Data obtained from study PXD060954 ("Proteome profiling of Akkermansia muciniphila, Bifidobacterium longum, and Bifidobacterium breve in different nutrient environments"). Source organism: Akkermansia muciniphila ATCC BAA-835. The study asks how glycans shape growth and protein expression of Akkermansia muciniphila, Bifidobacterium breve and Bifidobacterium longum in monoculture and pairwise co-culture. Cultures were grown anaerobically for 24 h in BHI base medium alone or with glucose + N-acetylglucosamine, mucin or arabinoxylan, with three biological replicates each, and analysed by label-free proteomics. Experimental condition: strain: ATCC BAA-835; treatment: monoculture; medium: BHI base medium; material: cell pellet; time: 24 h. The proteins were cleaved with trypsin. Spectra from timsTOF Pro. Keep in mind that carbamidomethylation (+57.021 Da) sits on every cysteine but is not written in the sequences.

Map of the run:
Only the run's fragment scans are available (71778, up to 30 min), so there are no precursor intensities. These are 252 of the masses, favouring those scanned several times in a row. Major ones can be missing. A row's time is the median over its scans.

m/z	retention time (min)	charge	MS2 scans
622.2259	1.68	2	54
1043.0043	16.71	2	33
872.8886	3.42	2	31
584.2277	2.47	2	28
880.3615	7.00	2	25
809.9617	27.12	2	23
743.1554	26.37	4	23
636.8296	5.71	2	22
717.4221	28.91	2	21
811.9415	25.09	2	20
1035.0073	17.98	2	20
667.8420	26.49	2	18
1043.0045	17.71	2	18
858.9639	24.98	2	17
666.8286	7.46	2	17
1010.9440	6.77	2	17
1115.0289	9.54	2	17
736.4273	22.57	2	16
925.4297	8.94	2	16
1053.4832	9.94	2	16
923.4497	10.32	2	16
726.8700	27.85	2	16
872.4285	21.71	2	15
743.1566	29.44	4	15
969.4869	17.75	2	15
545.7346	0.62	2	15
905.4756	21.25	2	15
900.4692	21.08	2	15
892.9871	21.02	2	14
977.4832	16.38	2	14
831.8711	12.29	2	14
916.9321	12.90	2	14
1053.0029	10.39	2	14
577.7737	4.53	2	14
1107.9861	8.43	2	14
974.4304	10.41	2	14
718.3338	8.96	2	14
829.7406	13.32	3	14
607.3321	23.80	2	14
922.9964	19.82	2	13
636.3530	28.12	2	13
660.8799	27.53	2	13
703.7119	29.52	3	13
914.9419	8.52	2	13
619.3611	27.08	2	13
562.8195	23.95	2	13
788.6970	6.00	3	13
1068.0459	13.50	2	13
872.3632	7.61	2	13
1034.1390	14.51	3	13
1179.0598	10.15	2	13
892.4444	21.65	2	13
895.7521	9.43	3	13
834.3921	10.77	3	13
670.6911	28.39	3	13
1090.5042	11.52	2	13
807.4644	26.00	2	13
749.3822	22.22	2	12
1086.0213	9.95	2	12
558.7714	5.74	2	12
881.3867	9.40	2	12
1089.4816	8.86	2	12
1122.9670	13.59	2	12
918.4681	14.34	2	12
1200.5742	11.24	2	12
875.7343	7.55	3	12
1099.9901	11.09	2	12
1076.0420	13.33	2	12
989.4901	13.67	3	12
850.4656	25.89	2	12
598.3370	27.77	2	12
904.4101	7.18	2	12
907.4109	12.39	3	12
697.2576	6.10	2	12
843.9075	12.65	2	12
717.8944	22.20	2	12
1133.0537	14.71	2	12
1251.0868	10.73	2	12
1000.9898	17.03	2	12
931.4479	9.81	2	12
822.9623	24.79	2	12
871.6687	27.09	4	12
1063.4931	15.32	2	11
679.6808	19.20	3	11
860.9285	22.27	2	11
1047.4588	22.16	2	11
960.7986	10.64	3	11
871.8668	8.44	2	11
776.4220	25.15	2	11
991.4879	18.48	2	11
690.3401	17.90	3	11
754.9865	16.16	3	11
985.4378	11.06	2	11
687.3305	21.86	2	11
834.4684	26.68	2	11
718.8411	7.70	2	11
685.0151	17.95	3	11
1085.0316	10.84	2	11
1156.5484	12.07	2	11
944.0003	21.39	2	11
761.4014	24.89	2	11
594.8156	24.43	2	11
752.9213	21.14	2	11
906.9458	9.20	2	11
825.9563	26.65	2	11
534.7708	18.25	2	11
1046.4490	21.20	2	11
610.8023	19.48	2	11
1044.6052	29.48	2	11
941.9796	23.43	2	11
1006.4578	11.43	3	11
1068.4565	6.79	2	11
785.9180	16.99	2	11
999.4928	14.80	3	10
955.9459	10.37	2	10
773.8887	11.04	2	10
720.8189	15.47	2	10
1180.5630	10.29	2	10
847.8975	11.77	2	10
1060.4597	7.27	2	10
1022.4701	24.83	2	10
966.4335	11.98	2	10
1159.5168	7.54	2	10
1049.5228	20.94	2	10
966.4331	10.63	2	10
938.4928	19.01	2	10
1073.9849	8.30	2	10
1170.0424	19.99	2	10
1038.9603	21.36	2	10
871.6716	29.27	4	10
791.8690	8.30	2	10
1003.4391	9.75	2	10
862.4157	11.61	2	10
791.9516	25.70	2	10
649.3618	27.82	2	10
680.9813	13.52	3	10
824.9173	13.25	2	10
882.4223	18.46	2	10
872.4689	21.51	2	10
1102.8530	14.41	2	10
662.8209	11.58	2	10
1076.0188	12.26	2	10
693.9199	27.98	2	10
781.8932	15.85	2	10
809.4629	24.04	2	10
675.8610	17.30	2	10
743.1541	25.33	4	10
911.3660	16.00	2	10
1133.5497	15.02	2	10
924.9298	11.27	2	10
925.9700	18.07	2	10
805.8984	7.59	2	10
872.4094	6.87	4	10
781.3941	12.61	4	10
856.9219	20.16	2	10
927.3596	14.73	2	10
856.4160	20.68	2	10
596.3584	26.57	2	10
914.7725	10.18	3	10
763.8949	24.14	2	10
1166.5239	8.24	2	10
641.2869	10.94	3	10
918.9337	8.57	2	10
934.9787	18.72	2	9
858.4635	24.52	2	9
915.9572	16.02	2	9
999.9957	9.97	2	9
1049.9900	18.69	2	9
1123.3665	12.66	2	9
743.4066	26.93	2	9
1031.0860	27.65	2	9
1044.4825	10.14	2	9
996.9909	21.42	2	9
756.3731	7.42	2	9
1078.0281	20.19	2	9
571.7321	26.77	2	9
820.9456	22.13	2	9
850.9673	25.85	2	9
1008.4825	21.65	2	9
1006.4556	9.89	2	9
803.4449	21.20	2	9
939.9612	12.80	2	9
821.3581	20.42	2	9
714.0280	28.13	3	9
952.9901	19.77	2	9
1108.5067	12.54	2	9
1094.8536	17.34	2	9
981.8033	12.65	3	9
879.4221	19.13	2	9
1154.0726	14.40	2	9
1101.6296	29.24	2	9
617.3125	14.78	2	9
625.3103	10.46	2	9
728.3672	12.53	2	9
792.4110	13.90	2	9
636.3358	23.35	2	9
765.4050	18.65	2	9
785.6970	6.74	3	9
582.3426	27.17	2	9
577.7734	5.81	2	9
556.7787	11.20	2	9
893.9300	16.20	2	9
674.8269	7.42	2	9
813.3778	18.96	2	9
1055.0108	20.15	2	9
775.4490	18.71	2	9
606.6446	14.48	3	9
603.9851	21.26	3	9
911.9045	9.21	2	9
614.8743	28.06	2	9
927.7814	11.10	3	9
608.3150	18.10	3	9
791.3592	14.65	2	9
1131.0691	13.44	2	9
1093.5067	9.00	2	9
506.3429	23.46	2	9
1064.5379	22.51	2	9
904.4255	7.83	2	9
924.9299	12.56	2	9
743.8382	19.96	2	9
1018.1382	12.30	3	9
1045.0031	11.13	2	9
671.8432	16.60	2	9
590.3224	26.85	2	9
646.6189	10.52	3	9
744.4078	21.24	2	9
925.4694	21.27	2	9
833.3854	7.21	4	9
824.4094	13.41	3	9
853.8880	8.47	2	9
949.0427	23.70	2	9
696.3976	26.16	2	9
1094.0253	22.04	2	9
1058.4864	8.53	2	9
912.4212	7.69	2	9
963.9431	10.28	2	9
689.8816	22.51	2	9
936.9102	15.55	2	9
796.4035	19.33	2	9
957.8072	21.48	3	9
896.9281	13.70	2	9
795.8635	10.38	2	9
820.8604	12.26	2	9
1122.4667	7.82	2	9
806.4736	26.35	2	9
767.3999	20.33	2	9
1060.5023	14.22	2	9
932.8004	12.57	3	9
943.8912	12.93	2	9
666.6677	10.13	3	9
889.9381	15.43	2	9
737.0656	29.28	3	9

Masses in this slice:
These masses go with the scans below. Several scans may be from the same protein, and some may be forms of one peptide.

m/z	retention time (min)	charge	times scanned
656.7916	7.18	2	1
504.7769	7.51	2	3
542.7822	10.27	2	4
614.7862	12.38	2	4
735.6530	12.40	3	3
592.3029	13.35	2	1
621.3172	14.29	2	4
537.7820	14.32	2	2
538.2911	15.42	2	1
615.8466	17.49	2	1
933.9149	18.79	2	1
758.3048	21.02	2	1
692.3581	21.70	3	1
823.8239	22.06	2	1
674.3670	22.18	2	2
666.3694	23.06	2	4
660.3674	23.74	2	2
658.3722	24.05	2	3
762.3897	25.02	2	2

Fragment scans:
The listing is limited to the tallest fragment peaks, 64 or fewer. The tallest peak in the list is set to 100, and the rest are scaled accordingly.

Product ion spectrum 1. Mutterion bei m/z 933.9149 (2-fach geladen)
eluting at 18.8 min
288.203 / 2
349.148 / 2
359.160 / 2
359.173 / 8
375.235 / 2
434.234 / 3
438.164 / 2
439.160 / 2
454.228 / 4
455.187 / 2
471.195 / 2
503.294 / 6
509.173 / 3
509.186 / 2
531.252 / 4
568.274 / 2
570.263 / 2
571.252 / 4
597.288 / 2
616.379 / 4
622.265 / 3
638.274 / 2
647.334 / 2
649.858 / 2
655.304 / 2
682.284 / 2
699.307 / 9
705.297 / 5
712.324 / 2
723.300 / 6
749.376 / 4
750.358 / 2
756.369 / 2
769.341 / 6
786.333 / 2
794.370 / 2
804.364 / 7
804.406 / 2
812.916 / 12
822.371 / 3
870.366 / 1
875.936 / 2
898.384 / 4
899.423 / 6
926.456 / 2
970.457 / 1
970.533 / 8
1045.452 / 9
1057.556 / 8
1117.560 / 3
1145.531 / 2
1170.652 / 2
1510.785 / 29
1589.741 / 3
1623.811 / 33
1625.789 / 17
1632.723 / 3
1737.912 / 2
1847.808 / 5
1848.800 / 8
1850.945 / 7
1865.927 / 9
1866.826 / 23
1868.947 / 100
Best match: AYNCLTVFEGDYSTAR (prob. 0.90)
Source protein: Apolipoprotein N-acyltransferase (lnt, B2UNL8)
Interpreted peaks: y4 (434.23) | y5 (597.29) | y6 (712.32) | y7 (769.34) | y8 (898.38) | y9 (1045.45) | y14 (1632.72) | b3 (349.15) | b4 (509.19) | b5 (622.27) | b6 (723.30) | b7 (822.37) | b6-H2O (705.30) | b7-H2O (804.36) | prec (1866.83)

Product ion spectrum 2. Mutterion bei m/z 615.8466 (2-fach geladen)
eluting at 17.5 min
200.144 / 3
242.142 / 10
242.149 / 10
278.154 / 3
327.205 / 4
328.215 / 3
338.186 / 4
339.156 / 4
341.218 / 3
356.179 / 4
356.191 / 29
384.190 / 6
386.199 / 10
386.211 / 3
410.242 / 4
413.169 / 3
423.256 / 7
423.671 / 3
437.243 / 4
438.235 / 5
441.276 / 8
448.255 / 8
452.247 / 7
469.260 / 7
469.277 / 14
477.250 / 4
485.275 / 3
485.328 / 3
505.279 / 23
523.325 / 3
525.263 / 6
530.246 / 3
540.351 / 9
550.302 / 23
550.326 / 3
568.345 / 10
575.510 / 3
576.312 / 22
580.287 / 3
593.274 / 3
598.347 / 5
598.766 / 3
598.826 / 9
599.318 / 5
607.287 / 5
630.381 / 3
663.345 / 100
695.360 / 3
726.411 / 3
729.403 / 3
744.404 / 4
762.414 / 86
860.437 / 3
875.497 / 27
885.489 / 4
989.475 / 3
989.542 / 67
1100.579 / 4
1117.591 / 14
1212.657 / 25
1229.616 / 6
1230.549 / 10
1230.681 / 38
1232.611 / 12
Best match: LQNLVSAGGLMK (prob. 0.99)
Source protein: Uncharacterized protein (Amuc_0606, B2UPG6)
Interpreted peaks: y2 (278.15) | y4 (448.26) | y5 (505.28) | y6 (576.31) | y7 (663.35) | y8 (762.41) | y9 (875.50) | y10 (989.54) | y11 (1117.59) | b2 (242.15) | b3 (356.19) | b4 (469.28) | b5 (568.35) | b7 (726.41) | y8-H2O (744.40) | y11-NH3 (1100.58) | y11-H2O(2+) (550.30) | b3-H2O (338.19) | b4-NH3 (452.25) | b5-H2O (550.33) | a4 (441.28) | a5 (540.35) | prec (1230.68)

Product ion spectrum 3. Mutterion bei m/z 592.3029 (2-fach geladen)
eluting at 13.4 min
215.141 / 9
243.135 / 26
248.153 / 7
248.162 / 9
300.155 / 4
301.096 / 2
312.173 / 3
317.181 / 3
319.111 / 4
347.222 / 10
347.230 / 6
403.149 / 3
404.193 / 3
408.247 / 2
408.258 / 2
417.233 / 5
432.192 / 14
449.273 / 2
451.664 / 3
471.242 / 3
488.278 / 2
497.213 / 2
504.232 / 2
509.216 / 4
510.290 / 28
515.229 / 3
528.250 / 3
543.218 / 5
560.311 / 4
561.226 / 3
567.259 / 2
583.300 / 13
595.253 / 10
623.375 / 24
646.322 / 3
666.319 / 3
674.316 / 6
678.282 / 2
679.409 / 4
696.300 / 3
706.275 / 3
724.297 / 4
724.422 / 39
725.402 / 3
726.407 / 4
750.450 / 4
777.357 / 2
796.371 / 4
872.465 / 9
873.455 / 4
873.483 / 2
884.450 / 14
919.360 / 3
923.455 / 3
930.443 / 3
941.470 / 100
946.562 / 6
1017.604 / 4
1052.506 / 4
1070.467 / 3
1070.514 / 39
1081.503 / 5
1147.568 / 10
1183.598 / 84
Best match: LEGCTLYVTK (prob. 0.99)
Source protein: tRNA-specific adenosine deaminase (tadA, B2UR34)
Interpreted peaks: y2 (248.16) | y3 (347.23) | y4 (510.29) | y5 (623.38) | y6 (724.42) | y7 (884.45) | y8 (941.47) | y8(2+) (471.24) | y9 (1070.51) | b2 (243.14) | b3 (300.16) | b5 (561.23) | b6 (674.32) | y8-H2O (923.46) | y9-H2O (1052.51) | b5-H2O (543.22) | a2 (215.14) | a6 (646.32) | prec-H2O(2+) (583.30) | prec (1183.60) | int(GCTL) (432.19)

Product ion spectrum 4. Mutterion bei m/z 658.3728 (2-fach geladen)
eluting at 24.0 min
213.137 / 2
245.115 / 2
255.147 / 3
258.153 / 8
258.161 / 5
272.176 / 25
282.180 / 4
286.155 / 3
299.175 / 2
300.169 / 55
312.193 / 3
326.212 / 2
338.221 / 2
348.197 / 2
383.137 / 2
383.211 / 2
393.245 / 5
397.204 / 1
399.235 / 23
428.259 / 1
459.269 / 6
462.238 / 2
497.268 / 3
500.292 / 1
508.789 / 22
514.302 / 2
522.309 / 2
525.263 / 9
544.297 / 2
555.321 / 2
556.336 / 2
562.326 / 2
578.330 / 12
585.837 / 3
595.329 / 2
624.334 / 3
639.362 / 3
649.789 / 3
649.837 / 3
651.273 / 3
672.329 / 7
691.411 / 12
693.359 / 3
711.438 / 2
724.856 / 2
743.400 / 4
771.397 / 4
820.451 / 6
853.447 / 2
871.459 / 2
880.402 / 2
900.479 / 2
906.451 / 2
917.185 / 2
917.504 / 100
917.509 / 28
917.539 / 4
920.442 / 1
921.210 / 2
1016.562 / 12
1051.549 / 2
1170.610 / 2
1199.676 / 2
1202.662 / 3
Best match: IWVPELGQFVK (prob. 0.99)
Source protein: Large ribosomal subunit protein bL28 (rpmB, B2URC9)
Interpreted peaks: y3 (393.25) | y5 (578.33) | y6 (691.41) | y7 (820.45) | y8 (917.51) | y9 (1016.56) | y9(2+) (508.79) | y10 (1202.66) | b2 (300.17) | b3 (399.24) | y8-NH3 (900.48) | b8-NH3 (906.45) | a2 (272.18) | int(WV-CO) (258.16) | int(WV) (286.16) | int(PELG) (397.20) | int(PELGQ) (525.26) | int(PELGQF) (672.33)

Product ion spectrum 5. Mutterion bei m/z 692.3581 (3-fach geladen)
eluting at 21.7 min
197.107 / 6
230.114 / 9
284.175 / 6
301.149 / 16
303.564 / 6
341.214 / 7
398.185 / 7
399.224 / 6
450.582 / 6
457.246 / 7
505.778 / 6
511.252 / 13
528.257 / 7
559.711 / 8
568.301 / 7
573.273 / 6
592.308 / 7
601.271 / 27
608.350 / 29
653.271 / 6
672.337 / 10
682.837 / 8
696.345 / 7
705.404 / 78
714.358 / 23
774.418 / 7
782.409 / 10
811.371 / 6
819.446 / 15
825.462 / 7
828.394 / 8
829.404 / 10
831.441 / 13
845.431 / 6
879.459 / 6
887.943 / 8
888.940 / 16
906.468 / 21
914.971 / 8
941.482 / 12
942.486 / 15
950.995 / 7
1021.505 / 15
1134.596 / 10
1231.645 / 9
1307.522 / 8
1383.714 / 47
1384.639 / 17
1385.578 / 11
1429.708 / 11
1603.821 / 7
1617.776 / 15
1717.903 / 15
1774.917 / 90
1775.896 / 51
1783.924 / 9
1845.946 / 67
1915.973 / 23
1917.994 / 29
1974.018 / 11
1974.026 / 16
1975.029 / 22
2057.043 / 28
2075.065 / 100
Best match: TGAAGGWINLLDSNPPLNHK (prob. 0.99)
Source protein: tRNA-specific adenosine deaminase (tadA, B2UR34)
Interpreted peaks: y2 (284.18) | y5 (608.35) | y6 (705.40) | y7 (819.45) | y8 (906.47) | y9 (1021.51) | y9(2+) (511.25) | y10 (1134.60) | y15 (1717.90) | y16 (1774.92) | y17 (1845.95) | y19 (1974.02) | b3 (230.11) | b4 (301.15) | b7 (601.27) | b8 (714.36) | b9 (828.39) | b10 (941.48) | y16-NH3(2+) (879.46) | y17-NH3(2+) (914.97) | b8-H2O (696.35) | b9-NH3 (811.37) | a7 (573.27) | prec (2075.07) | y19 13C (1975.03)

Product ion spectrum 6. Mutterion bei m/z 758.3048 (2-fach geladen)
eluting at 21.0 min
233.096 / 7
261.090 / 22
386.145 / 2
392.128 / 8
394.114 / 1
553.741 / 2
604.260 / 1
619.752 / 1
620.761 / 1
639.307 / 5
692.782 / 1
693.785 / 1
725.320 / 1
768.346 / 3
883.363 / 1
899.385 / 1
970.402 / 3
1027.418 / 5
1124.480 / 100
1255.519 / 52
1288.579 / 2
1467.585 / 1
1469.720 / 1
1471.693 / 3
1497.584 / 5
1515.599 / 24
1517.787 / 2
Best match: MEMPGSDEWFMR (prob. 0.99)
Source protein: tRNA-specific adenosine deaminase (tadA, B2UR34)
Interpreted peaks: y4 (639.31) | y5 (768.35) | y6 (883.36) | y7 (970.40) | y8 (1027.42) | y9 (1124.48) | y10 (1255.52) | y11(2+) (692.78) | b2 (261.09) | b3 (392.13) | y9-H2O(2+) (553.74) | y10-NH3(2+) (619.75) | a2 (233.10) | prec (1515.60)

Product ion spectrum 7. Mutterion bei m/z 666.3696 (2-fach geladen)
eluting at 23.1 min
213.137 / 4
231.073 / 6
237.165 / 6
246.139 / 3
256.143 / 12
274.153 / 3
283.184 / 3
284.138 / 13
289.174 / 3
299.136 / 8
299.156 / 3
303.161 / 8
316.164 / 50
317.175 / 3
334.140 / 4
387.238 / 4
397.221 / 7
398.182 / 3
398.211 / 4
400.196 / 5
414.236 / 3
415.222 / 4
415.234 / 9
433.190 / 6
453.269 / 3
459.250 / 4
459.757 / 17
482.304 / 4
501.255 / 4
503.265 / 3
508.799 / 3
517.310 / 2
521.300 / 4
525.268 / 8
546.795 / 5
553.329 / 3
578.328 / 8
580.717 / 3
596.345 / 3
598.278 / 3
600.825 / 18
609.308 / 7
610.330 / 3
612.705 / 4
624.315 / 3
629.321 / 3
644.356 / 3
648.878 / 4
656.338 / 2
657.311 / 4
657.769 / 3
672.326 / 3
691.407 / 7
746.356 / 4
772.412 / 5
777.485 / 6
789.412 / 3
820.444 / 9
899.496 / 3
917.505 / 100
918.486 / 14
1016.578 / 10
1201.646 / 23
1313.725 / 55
Against scan 4, the neutral mass is about 15.99 Da heavier. Shared peaks include scan 4's y5, y6, y7, y8, y9 and y9(2+). Shifted by that mass: that scan's b2 to 316.16, b3 to 415.23.
Best match: IW[Oxidation]VPELGQFVK (prob. 0.75)
Source protein: Large ribosomal subunit protein bL28 (rpmB, B2URC9), if the peptide is right
Interpreted peaks: y4 (521.30) | y5 (578.33) | y6 (691.41) | y7 (820.44) | y8 (917.51) | y8(2+) (459.25) | y9 (1016.58) | y9(2+) (508.80) | b2 (316.16) | b3 (415.23) | y8-H2O (899.50) | y10-NH3 (1201.65) | y10-H2O(2+) (600.83) | b3-H2O (397.22) | a3 (387.24)

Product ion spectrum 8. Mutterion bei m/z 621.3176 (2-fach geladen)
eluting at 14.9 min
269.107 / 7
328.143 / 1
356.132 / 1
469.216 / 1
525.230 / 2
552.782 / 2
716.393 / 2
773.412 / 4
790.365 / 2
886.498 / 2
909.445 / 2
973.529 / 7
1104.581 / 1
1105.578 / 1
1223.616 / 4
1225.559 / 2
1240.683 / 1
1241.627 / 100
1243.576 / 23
Best match: HMSLGGEEILR (prob. 0.99)
Source protein: Uncharacterized protein (Amuc_0606, B2UPG6)
Interpreted peaks: y6 (716.39) | y7 (773.41) | y8 (886.50) | y9 (973.53) | y10 (1104.58) | y10(2+) (552.78) | b2 (269.11) | b3 (356.13) | b4 (469.22) | a3 (328.14) | prec (1241.63) | y10 13C (1105.58)

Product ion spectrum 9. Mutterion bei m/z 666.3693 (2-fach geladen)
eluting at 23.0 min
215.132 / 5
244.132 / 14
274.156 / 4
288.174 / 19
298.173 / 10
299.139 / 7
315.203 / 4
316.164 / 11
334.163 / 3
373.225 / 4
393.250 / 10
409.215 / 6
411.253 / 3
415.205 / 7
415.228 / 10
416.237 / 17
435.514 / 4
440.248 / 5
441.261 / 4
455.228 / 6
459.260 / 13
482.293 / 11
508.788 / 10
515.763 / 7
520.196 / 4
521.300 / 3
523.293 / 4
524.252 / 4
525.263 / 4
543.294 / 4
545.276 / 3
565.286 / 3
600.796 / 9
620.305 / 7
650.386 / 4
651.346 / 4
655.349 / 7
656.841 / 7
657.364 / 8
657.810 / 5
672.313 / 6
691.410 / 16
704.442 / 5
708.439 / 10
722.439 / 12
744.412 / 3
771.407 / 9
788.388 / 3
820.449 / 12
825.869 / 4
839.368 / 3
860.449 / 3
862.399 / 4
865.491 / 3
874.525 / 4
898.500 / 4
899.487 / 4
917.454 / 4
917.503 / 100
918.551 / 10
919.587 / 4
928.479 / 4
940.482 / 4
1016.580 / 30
Relative to scan 4, this peptide measures about 15.99 Da heavier. Recurring here: scan 4's y3, y6, y7, y8, y9 and y9(2+). Moved by the same mass: that scan's b2 to 316.16, b3 to 415.23.
Best match: IW[Oxidation]VPELGQFVK (prob. 0.75)
Source protein: Large ribosomal subunit protein bL28 (rpmB, B2URC9), if the peptide is right
Interpreted peaks: y3 (393.25) | y4 (521.30) | y6 (691.41) | y7 (820.45) | y8 (917.50) | y8(2+) (459.26) | y9 (1016.58) | y9(2+) (508.79) | b2 (316.16) | b3 (415.23) | y8-H2O (899.49) | a2 (288.17) | prec-H2O(2+) (657.36) | int(PELGQ) (525.26)

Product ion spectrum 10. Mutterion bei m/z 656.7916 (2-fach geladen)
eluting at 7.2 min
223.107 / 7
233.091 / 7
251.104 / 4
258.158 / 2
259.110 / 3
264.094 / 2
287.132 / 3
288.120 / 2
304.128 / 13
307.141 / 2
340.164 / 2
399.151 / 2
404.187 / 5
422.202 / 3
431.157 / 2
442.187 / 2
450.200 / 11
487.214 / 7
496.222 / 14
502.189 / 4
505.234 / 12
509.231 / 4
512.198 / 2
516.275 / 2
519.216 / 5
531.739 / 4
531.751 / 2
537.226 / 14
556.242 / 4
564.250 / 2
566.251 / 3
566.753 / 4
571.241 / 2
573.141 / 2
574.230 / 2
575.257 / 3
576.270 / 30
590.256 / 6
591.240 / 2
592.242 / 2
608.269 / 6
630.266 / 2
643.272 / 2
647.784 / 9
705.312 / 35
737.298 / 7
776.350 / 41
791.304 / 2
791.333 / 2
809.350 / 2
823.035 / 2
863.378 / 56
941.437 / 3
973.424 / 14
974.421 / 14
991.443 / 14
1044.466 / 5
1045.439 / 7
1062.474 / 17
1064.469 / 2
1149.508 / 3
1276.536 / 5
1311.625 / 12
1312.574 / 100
Best match: YSAQSAEATGDGR (prob. 0.99)
Source protein: Apolipoprotein N-acyltransferase (lnt, B2UNL8)
Interpreted peaks: y4 (404.19) | y5 (505.23) | y6 (576.27) | y7 (705.31) | y8 (776.35) | y9 (863.38) | y10 (991.44) | y10(2+) (496.22) | y11 (1062.47) | y11(2+) (531.74) | y12 (1149.51) | y12(2+) (575.26) | b2 (251.10) | b4 (450.20) | b5 (537.23) | b6 (608.27) | b7 (737.30) | y10-H2O (973.42) | y10-NH3 (974.42) | y10-H2O(2+) (487.21) | y11-H2O (1044.47) | y11-NH3 (1045.44) | y12-H2O(2+) (566.25) | b2-H2O (233.09) | b3-H2O (304.13) | b5-H2O (519.22) | b6-H2O (590.26) | b6-NH3 (591.24) | a2 (223.11) | a4 (422.20) | a5 (509.23) | prec-H2O(2+) (647.78) | prec (1312.57) | int(SAQ) (287.13) | int(SAE) (288.12) | y12-H2O(2+) 13C (566.75)

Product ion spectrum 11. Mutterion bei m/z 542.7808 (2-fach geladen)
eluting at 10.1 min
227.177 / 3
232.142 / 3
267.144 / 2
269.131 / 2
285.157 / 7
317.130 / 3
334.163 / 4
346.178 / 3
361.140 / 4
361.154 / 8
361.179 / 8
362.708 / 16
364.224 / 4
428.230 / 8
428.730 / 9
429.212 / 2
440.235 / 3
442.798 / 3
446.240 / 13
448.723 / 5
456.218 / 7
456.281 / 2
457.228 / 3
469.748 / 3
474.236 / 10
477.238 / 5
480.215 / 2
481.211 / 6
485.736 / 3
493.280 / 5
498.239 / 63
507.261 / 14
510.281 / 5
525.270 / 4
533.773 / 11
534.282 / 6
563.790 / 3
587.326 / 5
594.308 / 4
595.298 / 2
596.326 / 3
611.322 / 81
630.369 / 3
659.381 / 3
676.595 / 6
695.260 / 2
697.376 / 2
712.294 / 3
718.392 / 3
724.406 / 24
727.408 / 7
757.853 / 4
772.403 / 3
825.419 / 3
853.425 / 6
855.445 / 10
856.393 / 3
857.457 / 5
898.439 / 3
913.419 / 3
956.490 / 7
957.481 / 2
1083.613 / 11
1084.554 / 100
Best match: AGTMIIHEGR (prob. 0.99)
Source protein: Apolipoprotein N-acyltransferase (lnt, B2UNL8)
Interpreted peaks: y2 (232.14) | y3 (361.18) | y4 (498.24) | y5 (611.32) | y6 (724.41) | y6(2+) (362.71) | y7 (855.45) | y7(2+) (428.23) | y8 (956.49) | y9(2+) (507.26) | b4 (361.15) | b5 (474.24) | b6 (587.33) | b8 (853.43) | y4-NH3 (481.21) | y5-NH3 (594.31) | y8-H2O(2+) (469.75) | a5 (446.24) | a8 (825.42) | prec-H2O(2+) (533.77) | prec (1084.55) | int(TMI) (346.18)

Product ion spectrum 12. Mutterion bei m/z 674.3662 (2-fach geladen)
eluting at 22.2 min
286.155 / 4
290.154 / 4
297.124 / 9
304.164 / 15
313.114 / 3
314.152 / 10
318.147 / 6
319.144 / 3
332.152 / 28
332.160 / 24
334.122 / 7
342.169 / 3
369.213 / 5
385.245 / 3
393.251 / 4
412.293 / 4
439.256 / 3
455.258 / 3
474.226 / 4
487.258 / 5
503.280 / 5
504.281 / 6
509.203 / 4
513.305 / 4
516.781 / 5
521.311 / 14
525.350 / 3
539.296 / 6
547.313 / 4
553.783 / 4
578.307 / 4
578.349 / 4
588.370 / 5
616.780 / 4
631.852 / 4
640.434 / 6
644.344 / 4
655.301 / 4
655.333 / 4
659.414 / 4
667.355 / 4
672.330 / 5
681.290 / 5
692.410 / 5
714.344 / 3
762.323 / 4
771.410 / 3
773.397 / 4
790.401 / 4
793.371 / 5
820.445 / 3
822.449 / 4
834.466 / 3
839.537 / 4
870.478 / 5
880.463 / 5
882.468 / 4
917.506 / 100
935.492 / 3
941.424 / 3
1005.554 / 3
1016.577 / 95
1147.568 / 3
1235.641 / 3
Compared with scan 4, the neutral mass is about 31.99 Da heavier. Recurring here: scan 4's y3, y7, y8 and y9. Moved by the same mass: that scan's b2 to 332.16.
Best match: IW[Dioxidation]VPELGQFVK (prob. 0.85)
Source protein: Large ribosomal subunit protein bL28 (rpmB, B2URC9)
Interpreted peaks: y3 (393.25) | y4 (521.31) | y7 (820.45) | y8 (917.51) | y9 (1016.58) | b2 (332.16) | y4-NH3 (504.28) | b2-H2O (314.15) | a2 (304.16) | int(W[Dioxidation]V) (318.15) | int(VPEL) (439.26) | int(PELGQF) (672.33)

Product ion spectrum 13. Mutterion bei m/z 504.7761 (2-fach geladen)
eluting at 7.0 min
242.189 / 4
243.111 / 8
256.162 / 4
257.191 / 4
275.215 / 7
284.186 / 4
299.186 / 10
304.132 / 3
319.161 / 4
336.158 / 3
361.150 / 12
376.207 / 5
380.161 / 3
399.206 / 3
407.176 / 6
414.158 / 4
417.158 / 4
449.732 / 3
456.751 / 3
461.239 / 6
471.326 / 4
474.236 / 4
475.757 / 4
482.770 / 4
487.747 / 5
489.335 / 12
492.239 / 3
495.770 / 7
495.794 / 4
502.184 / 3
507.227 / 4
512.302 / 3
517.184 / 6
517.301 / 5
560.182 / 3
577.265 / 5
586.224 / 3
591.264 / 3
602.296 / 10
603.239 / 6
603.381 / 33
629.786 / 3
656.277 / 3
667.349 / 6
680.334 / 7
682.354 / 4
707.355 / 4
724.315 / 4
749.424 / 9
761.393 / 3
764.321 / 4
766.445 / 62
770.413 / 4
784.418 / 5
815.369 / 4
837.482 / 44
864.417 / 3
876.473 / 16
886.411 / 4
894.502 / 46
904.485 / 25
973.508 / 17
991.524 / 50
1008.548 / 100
Best match: NGAYNTLKK (prob. 0.99)
Source protein: Large ribosomal subunit protein bL28 (rpmB, B2URC9)
Interpreted peaks: y4 (489.34) | y5 (603.38) | y6 (766.45) | y7 (837.48) | y8 (894.50) | b3 (243.11) | y4-H2O (471.33) | y6-NH3 (749.42) | prec-H2O(2+) (495.77) | prec (1008.55)

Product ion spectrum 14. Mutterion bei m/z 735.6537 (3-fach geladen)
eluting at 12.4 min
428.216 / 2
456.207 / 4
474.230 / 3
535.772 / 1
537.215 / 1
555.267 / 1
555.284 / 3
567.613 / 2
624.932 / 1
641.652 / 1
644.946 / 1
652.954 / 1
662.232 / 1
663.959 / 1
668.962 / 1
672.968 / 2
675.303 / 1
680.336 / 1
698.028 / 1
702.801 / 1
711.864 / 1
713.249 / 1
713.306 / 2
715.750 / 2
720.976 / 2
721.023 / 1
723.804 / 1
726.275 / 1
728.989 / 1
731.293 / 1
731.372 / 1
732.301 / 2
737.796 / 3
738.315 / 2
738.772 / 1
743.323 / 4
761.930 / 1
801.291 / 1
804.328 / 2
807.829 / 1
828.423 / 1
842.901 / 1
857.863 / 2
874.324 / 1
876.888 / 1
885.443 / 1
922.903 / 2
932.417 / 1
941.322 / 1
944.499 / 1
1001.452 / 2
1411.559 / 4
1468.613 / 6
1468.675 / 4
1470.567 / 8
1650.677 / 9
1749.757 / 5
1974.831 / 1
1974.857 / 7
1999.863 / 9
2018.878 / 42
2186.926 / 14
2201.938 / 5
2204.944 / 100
Best match: no reliable match

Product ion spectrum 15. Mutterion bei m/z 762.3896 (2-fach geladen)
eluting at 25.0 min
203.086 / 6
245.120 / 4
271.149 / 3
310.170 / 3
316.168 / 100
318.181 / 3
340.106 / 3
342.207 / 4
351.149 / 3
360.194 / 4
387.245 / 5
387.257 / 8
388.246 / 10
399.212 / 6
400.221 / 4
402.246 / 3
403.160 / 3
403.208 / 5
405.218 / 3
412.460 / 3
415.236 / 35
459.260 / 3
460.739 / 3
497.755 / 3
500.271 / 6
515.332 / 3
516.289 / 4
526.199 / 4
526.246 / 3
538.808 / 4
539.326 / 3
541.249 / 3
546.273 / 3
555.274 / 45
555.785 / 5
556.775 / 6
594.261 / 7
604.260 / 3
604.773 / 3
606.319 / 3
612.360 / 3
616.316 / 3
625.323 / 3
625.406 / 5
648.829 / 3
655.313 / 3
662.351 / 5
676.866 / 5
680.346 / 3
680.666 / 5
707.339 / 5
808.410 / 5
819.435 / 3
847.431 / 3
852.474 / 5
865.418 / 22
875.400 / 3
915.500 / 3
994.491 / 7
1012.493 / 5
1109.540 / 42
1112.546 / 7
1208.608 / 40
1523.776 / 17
Best match: AMLVPFGEYIPMR (prob. 0.99)
Source protein: Apolipoprotein N-acyltransferase (lnt, B2UNL8)
Interpreted peaks: y3 (403.21) | y4 (516.29) | y6 (808.41) | y7 (865.42) | y8 (1012.49) | y9 (1109.54) | y9(2+) (555.27) | y10 (1208.61) | b2 (203.09) | b3 (316.17) | b4 (415.24) | y8-H2O (994.49) | y9-H2O(2+) (546.27) | prec (1523.78) | int(PFGEYI) (707.34)

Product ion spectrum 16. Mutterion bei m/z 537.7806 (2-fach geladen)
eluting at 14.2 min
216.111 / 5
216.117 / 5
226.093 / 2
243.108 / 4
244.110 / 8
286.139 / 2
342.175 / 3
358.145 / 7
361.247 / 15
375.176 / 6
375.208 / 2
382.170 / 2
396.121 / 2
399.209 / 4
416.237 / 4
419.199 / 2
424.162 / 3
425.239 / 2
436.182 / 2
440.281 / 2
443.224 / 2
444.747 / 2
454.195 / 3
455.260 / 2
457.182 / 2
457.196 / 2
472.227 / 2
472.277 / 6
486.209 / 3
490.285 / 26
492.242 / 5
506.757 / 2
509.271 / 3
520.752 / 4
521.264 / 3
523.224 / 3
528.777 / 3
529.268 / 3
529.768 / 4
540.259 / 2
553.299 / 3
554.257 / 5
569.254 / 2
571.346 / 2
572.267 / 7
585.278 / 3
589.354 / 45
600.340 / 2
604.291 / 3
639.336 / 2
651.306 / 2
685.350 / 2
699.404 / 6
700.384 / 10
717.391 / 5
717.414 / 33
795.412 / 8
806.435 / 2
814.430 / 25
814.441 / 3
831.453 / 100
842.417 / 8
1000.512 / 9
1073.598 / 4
Best match: GWNQVETLK (prob. 0.99)
Source protein: tRNA-specific adenosine deaminase (tadA, B2UR34)
Interpreted peaks: y3 (361.25) | y4 (490.29) | y5 (589.35) | y6 (717.41) | y7 (831.45) | y7(2+) (416.24) | y8(2+) (509.27) | b2 (244.11) | b3 (358.15) | b4 (486.21) | b5 (585.28) | y4-H2O (472.28) | y5-H2O (571.35) | y6-H2O (699.40) | y6-NH3 (700.38) | y7-NH3 (814.43) | y8-NH3 (1000.51) | b2-H2O (226.09) | a2 (216.11) | prec-H2O(2+) (528.78) | prec-NH3(2+) (529.27) | int(NQ) (243.11) | int(NQV) (342.18)

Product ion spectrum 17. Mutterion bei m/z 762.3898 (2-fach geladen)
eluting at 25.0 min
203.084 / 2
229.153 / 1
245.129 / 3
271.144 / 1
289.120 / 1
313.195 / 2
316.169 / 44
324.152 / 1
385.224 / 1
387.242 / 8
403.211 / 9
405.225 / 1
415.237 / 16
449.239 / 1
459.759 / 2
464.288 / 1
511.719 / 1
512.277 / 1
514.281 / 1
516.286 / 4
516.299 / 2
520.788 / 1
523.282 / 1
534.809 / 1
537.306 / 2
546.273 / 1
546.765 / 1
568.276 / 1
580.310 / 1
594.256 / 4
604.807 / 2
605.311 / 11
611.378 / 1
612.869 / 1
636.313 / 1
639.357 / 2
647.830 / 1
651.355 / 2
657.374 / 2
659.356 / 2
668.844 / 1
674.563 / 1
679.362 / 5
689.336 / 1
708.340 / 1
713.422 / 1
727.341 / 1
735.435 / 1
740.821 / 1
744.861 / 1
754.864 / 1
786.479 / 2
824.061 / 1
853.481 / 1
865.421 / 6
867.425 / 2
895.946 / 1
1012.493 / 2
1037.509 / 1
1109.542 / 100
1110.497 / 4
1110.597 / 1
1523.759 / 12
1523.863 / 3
The same precursor as scan 15 and at about the same time. The peaks in common include scan 15's b2, b3, b4, y3, y4, y7, y8 and y9.
Best match: AMLVPFGEYIPMR (prob. 0.99)
Source protein: Apolipoprotein N-acyltransferase (lnt, B2UNL8)
Interpreted peaks: y3 (403.21) | y4 (516.30) | y5 (679.36) | y7 (865.42) | y8 (1012.49) | y9 (1109.54) | y10(2+) (604.81) | b2 (203.08) | b3 (316.17) | b4 (415.24) | b6 (659.36) | y9-H2O(2+) (546.27) | y9-NH3(2+) (546.77) | a4 (387.24) | int(ML) (245.13) | int(PFGEY) (594.26)

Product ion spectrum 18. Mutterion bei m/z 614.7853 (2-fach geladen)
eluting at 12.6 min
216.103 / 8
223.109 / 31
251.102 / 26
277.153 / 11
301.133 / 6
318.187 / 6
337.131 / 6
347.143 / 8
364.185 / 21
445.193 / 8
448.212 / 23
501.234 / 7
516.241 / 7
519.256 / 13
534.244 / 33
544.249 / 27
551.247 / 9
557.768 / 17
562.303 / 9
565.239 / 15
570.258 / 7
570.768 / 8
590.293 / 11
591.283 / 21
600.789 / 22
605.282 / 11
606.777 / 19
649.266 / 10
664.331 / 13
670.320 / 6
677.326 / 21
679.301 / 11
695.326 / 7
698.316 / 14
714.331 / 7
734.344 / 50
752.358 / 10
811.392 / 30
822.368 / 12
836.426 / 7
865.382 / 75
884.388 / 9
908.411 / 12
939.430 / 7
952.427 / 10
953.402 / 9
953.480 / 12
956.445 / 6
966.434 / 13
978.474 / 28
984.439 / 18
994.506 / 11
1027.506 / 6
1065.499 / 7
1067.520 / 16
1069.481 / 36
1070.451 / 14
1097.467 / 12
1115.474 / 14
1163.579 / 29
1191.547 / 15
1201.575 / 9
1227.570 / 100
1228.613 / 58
Best match: unidentified

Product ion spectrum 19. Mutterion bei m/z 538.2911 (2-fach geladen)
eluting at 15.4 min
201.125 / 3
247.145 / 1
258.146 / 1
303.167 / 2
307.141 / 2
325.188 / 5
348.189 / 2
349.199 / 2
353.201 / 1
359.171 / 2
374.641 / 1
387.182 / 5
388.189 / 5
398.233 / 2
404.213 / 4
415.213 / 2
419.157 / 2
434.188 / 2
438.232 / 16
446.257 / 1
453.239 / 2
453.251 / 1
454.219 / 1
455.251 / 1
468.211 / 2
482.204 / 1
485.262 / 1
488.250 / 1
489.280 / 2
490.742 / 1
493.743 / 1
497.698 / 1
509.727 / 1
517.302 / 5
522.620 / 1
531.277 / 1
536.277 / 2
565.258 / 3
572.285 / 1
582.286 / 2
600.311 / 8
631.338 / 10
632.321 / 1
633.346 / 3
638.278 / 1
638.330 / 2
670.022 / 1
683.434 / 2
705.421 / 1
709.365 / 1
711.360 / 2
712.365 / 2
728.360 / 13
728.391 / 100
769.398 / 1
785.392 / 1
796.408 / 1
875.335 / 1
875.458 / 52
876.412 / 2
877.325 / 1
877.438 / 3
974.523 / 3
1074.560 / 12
Best match: TVFPNLQEK (prob. 0.99)
Source protein: Large ribosomal subunit protein bL28 (rpmB, B2URC9)
Interpreted peaks: y3 (404.21) | y4 (517.30) | y5 (631.34) | y6 (728.39) | y7 (875.46) | y7(2+) (438.23) | y8 (974.52) | b2 (201.13) | b3 (348.19) | y2-H2O (258.15) | y3-NH3 (387.18) | y6-NH3 (711.36) | int(VF) (247.15) | int(PNL) (325.19) | int(FPN) (359.17) | int(PNLQE) (582.29)

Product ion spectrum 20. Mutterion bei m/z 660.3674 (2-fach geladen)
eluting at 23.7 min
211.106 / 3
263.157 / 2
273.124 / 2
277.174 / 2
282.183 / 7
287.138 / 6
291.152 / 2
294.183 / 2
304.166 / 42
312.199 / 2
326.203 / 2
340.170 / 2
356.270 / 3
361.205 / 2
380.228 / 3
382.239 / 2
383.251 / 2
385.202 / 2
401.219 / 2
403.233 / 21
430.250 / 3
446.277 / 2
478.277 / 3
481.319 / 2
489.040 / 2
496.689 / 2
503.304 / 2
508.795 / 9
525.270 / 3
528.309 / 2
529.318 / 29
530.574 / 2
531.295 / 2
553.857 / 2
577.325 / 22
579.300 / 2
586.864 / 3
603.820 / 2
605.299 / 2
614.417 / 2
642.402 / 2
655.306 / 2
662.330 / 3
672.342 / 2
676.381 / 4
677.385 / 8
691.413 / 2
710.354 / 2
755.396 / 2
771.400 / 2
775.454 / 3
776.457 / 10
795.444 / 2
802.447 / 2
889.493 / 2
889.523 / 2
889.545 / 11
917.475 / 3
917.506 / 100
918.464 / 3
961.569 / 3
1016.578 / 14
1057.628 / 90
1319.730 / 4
Best match: IW[Trp->Kynurenin]VPELGQFVK (prob. 0.40)
Source protein: Large ribosomal subunit protein bL28 (rpmB, B2URC9), if the peptide is right
Interpreted peaks: y6 (691.41) | y8 (917.51) | y9 (1016.58) | y9(2+) (508.80) | y10(2+) (603.82) | b2 (304.17) | b3 (403.23) | y7-H2O (802.45) | prec (1319.73) | int(PELGQ) (525.27)

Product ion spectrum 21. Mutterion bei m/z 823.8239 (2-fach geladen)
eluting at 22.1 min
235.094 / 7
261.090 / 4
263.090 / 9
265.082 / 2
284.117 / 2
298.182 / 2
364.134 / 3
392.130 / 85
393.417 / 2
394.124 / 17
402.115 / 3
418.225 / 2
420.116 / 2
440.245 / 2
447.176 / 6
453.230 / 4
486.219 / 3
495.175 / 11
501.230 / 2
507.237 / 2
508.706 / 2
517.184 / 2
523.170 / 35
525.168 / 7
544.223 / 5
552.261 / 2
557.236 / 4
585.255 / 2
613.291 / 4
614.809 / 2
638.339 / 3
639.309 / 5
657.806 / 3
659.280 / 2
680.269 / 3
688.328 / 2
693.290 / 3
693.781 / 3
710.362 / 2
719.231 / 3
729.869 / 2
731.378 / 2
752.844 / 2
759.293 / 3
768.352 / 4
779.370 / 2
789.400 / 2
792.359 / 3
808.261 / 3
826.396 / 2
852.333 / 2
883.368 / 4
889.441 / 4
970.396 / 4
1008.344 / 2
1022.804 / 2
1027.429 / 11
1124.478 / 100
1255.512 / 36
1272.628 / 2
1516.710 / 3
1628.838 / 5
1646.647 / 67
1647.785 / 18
Compared with scan 6, this peptide measures about 131.04 Da heavier. Recurring here: that scan's y4, y5, y6, y7, y8, y9 and y10. Moved by the same mass: scan 6's b2 to 392.13 (b3 here), b3 to 523.17 (b4 here).
Best match: MMEMPGSDEWFMR (prob. 0.99)
Source protein: tRNA-specific adenosine deaminase (tadA, B2UR34)
Interpreted peaks: y3 (453.23) | y4 (639.31) | y5 (768.35) | y6 (883.37) | y7 (970.40) | y8 (1027.43) | y9 (1124.48) | y10 (1255.51) | b2 (263.09) | b3 (392.13) | b4 (523.17) | b9 (1008.34) | a2 (235.09) | a3 (364.13) | a4 (495.18) | prec (1646.65) | int(ME) (261.09)

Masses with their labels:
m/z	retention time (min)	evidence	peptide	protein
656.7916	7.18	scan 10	YSAQSAEATGDGR	lnt
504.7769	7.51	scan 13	NGAYNTLKK	rpmB
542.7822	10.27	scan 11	AGTMIIHEGR	lnt
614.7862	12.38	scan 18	not assigned	-
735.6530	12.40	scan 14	not assigned	-
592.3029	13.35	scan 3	LEGCTLYVTK	tadA
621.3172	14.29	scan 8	HMSLGGEEILR	Uncharacterized protein (B2UPG6)
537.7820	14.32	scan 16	GWNQVETLK	tadA
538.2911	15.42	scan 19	TVFPNLQEK	rpmB
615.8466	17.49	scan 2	LQNLVSAGGLMK	Uncharacterized protein (B2UPG6)
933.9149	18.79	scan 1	AYNCLTVFEGDYSTAR	lnt
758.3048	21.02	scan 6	MEMPGSDEWFMR	tadA
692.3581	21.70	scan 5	TGAAGGWINLLDSNPPLNHK	tadA
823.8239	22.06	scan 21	MMEMPGSDEWFMR	tadA
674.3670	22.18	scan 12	IW[Dioxidation]VPELGQFVK	rpmB
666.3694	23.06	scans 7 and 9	IW[Oxidation]VPELGQFVK (uncertain)	rpmB, if the peptide is right
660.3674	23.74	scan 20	IW[Trp->Kynurenin]VPELGQFVK (only a guess)	rpmB, if the peptide is right
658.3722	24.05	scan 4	IWVPELGQFVK	rpmB
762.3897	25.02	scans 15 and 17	AMLVPFGEYIPMR	lnt

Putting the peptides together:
- Scans 1, 10, 11, 15 and 17: 4 peptides of Apolipoprotein N-acyltransferase (lnt, B2UNL8). These scans cover residues 218-227, 255-267, 398-413 and 418-430 of its 629 residues.
- Scans 2 and 8: 2 peptides of Uncharacterized protein (Amuc_0606, B2UPG6). These scans cover residues 48-58 and 65-76 of its 100 residues.
- Scans 3, 5, 6, 16 and 21: 5 peptides of tRNA-specific adenosine deaminase (tadA, B2UR34). These scans cover residues 6-18, 49-57, 80-89 and 116-135 of its 181 residues.
- Scans 4, 12, 13 and 19: 3 peptides of Large ribosomal subunit protein bL28 (rpmB, B2URC9). These scans cover residues 41-49, 51-61 and 75-83 of its 87 residues. Scans 7, 9 and 20 may belong here too.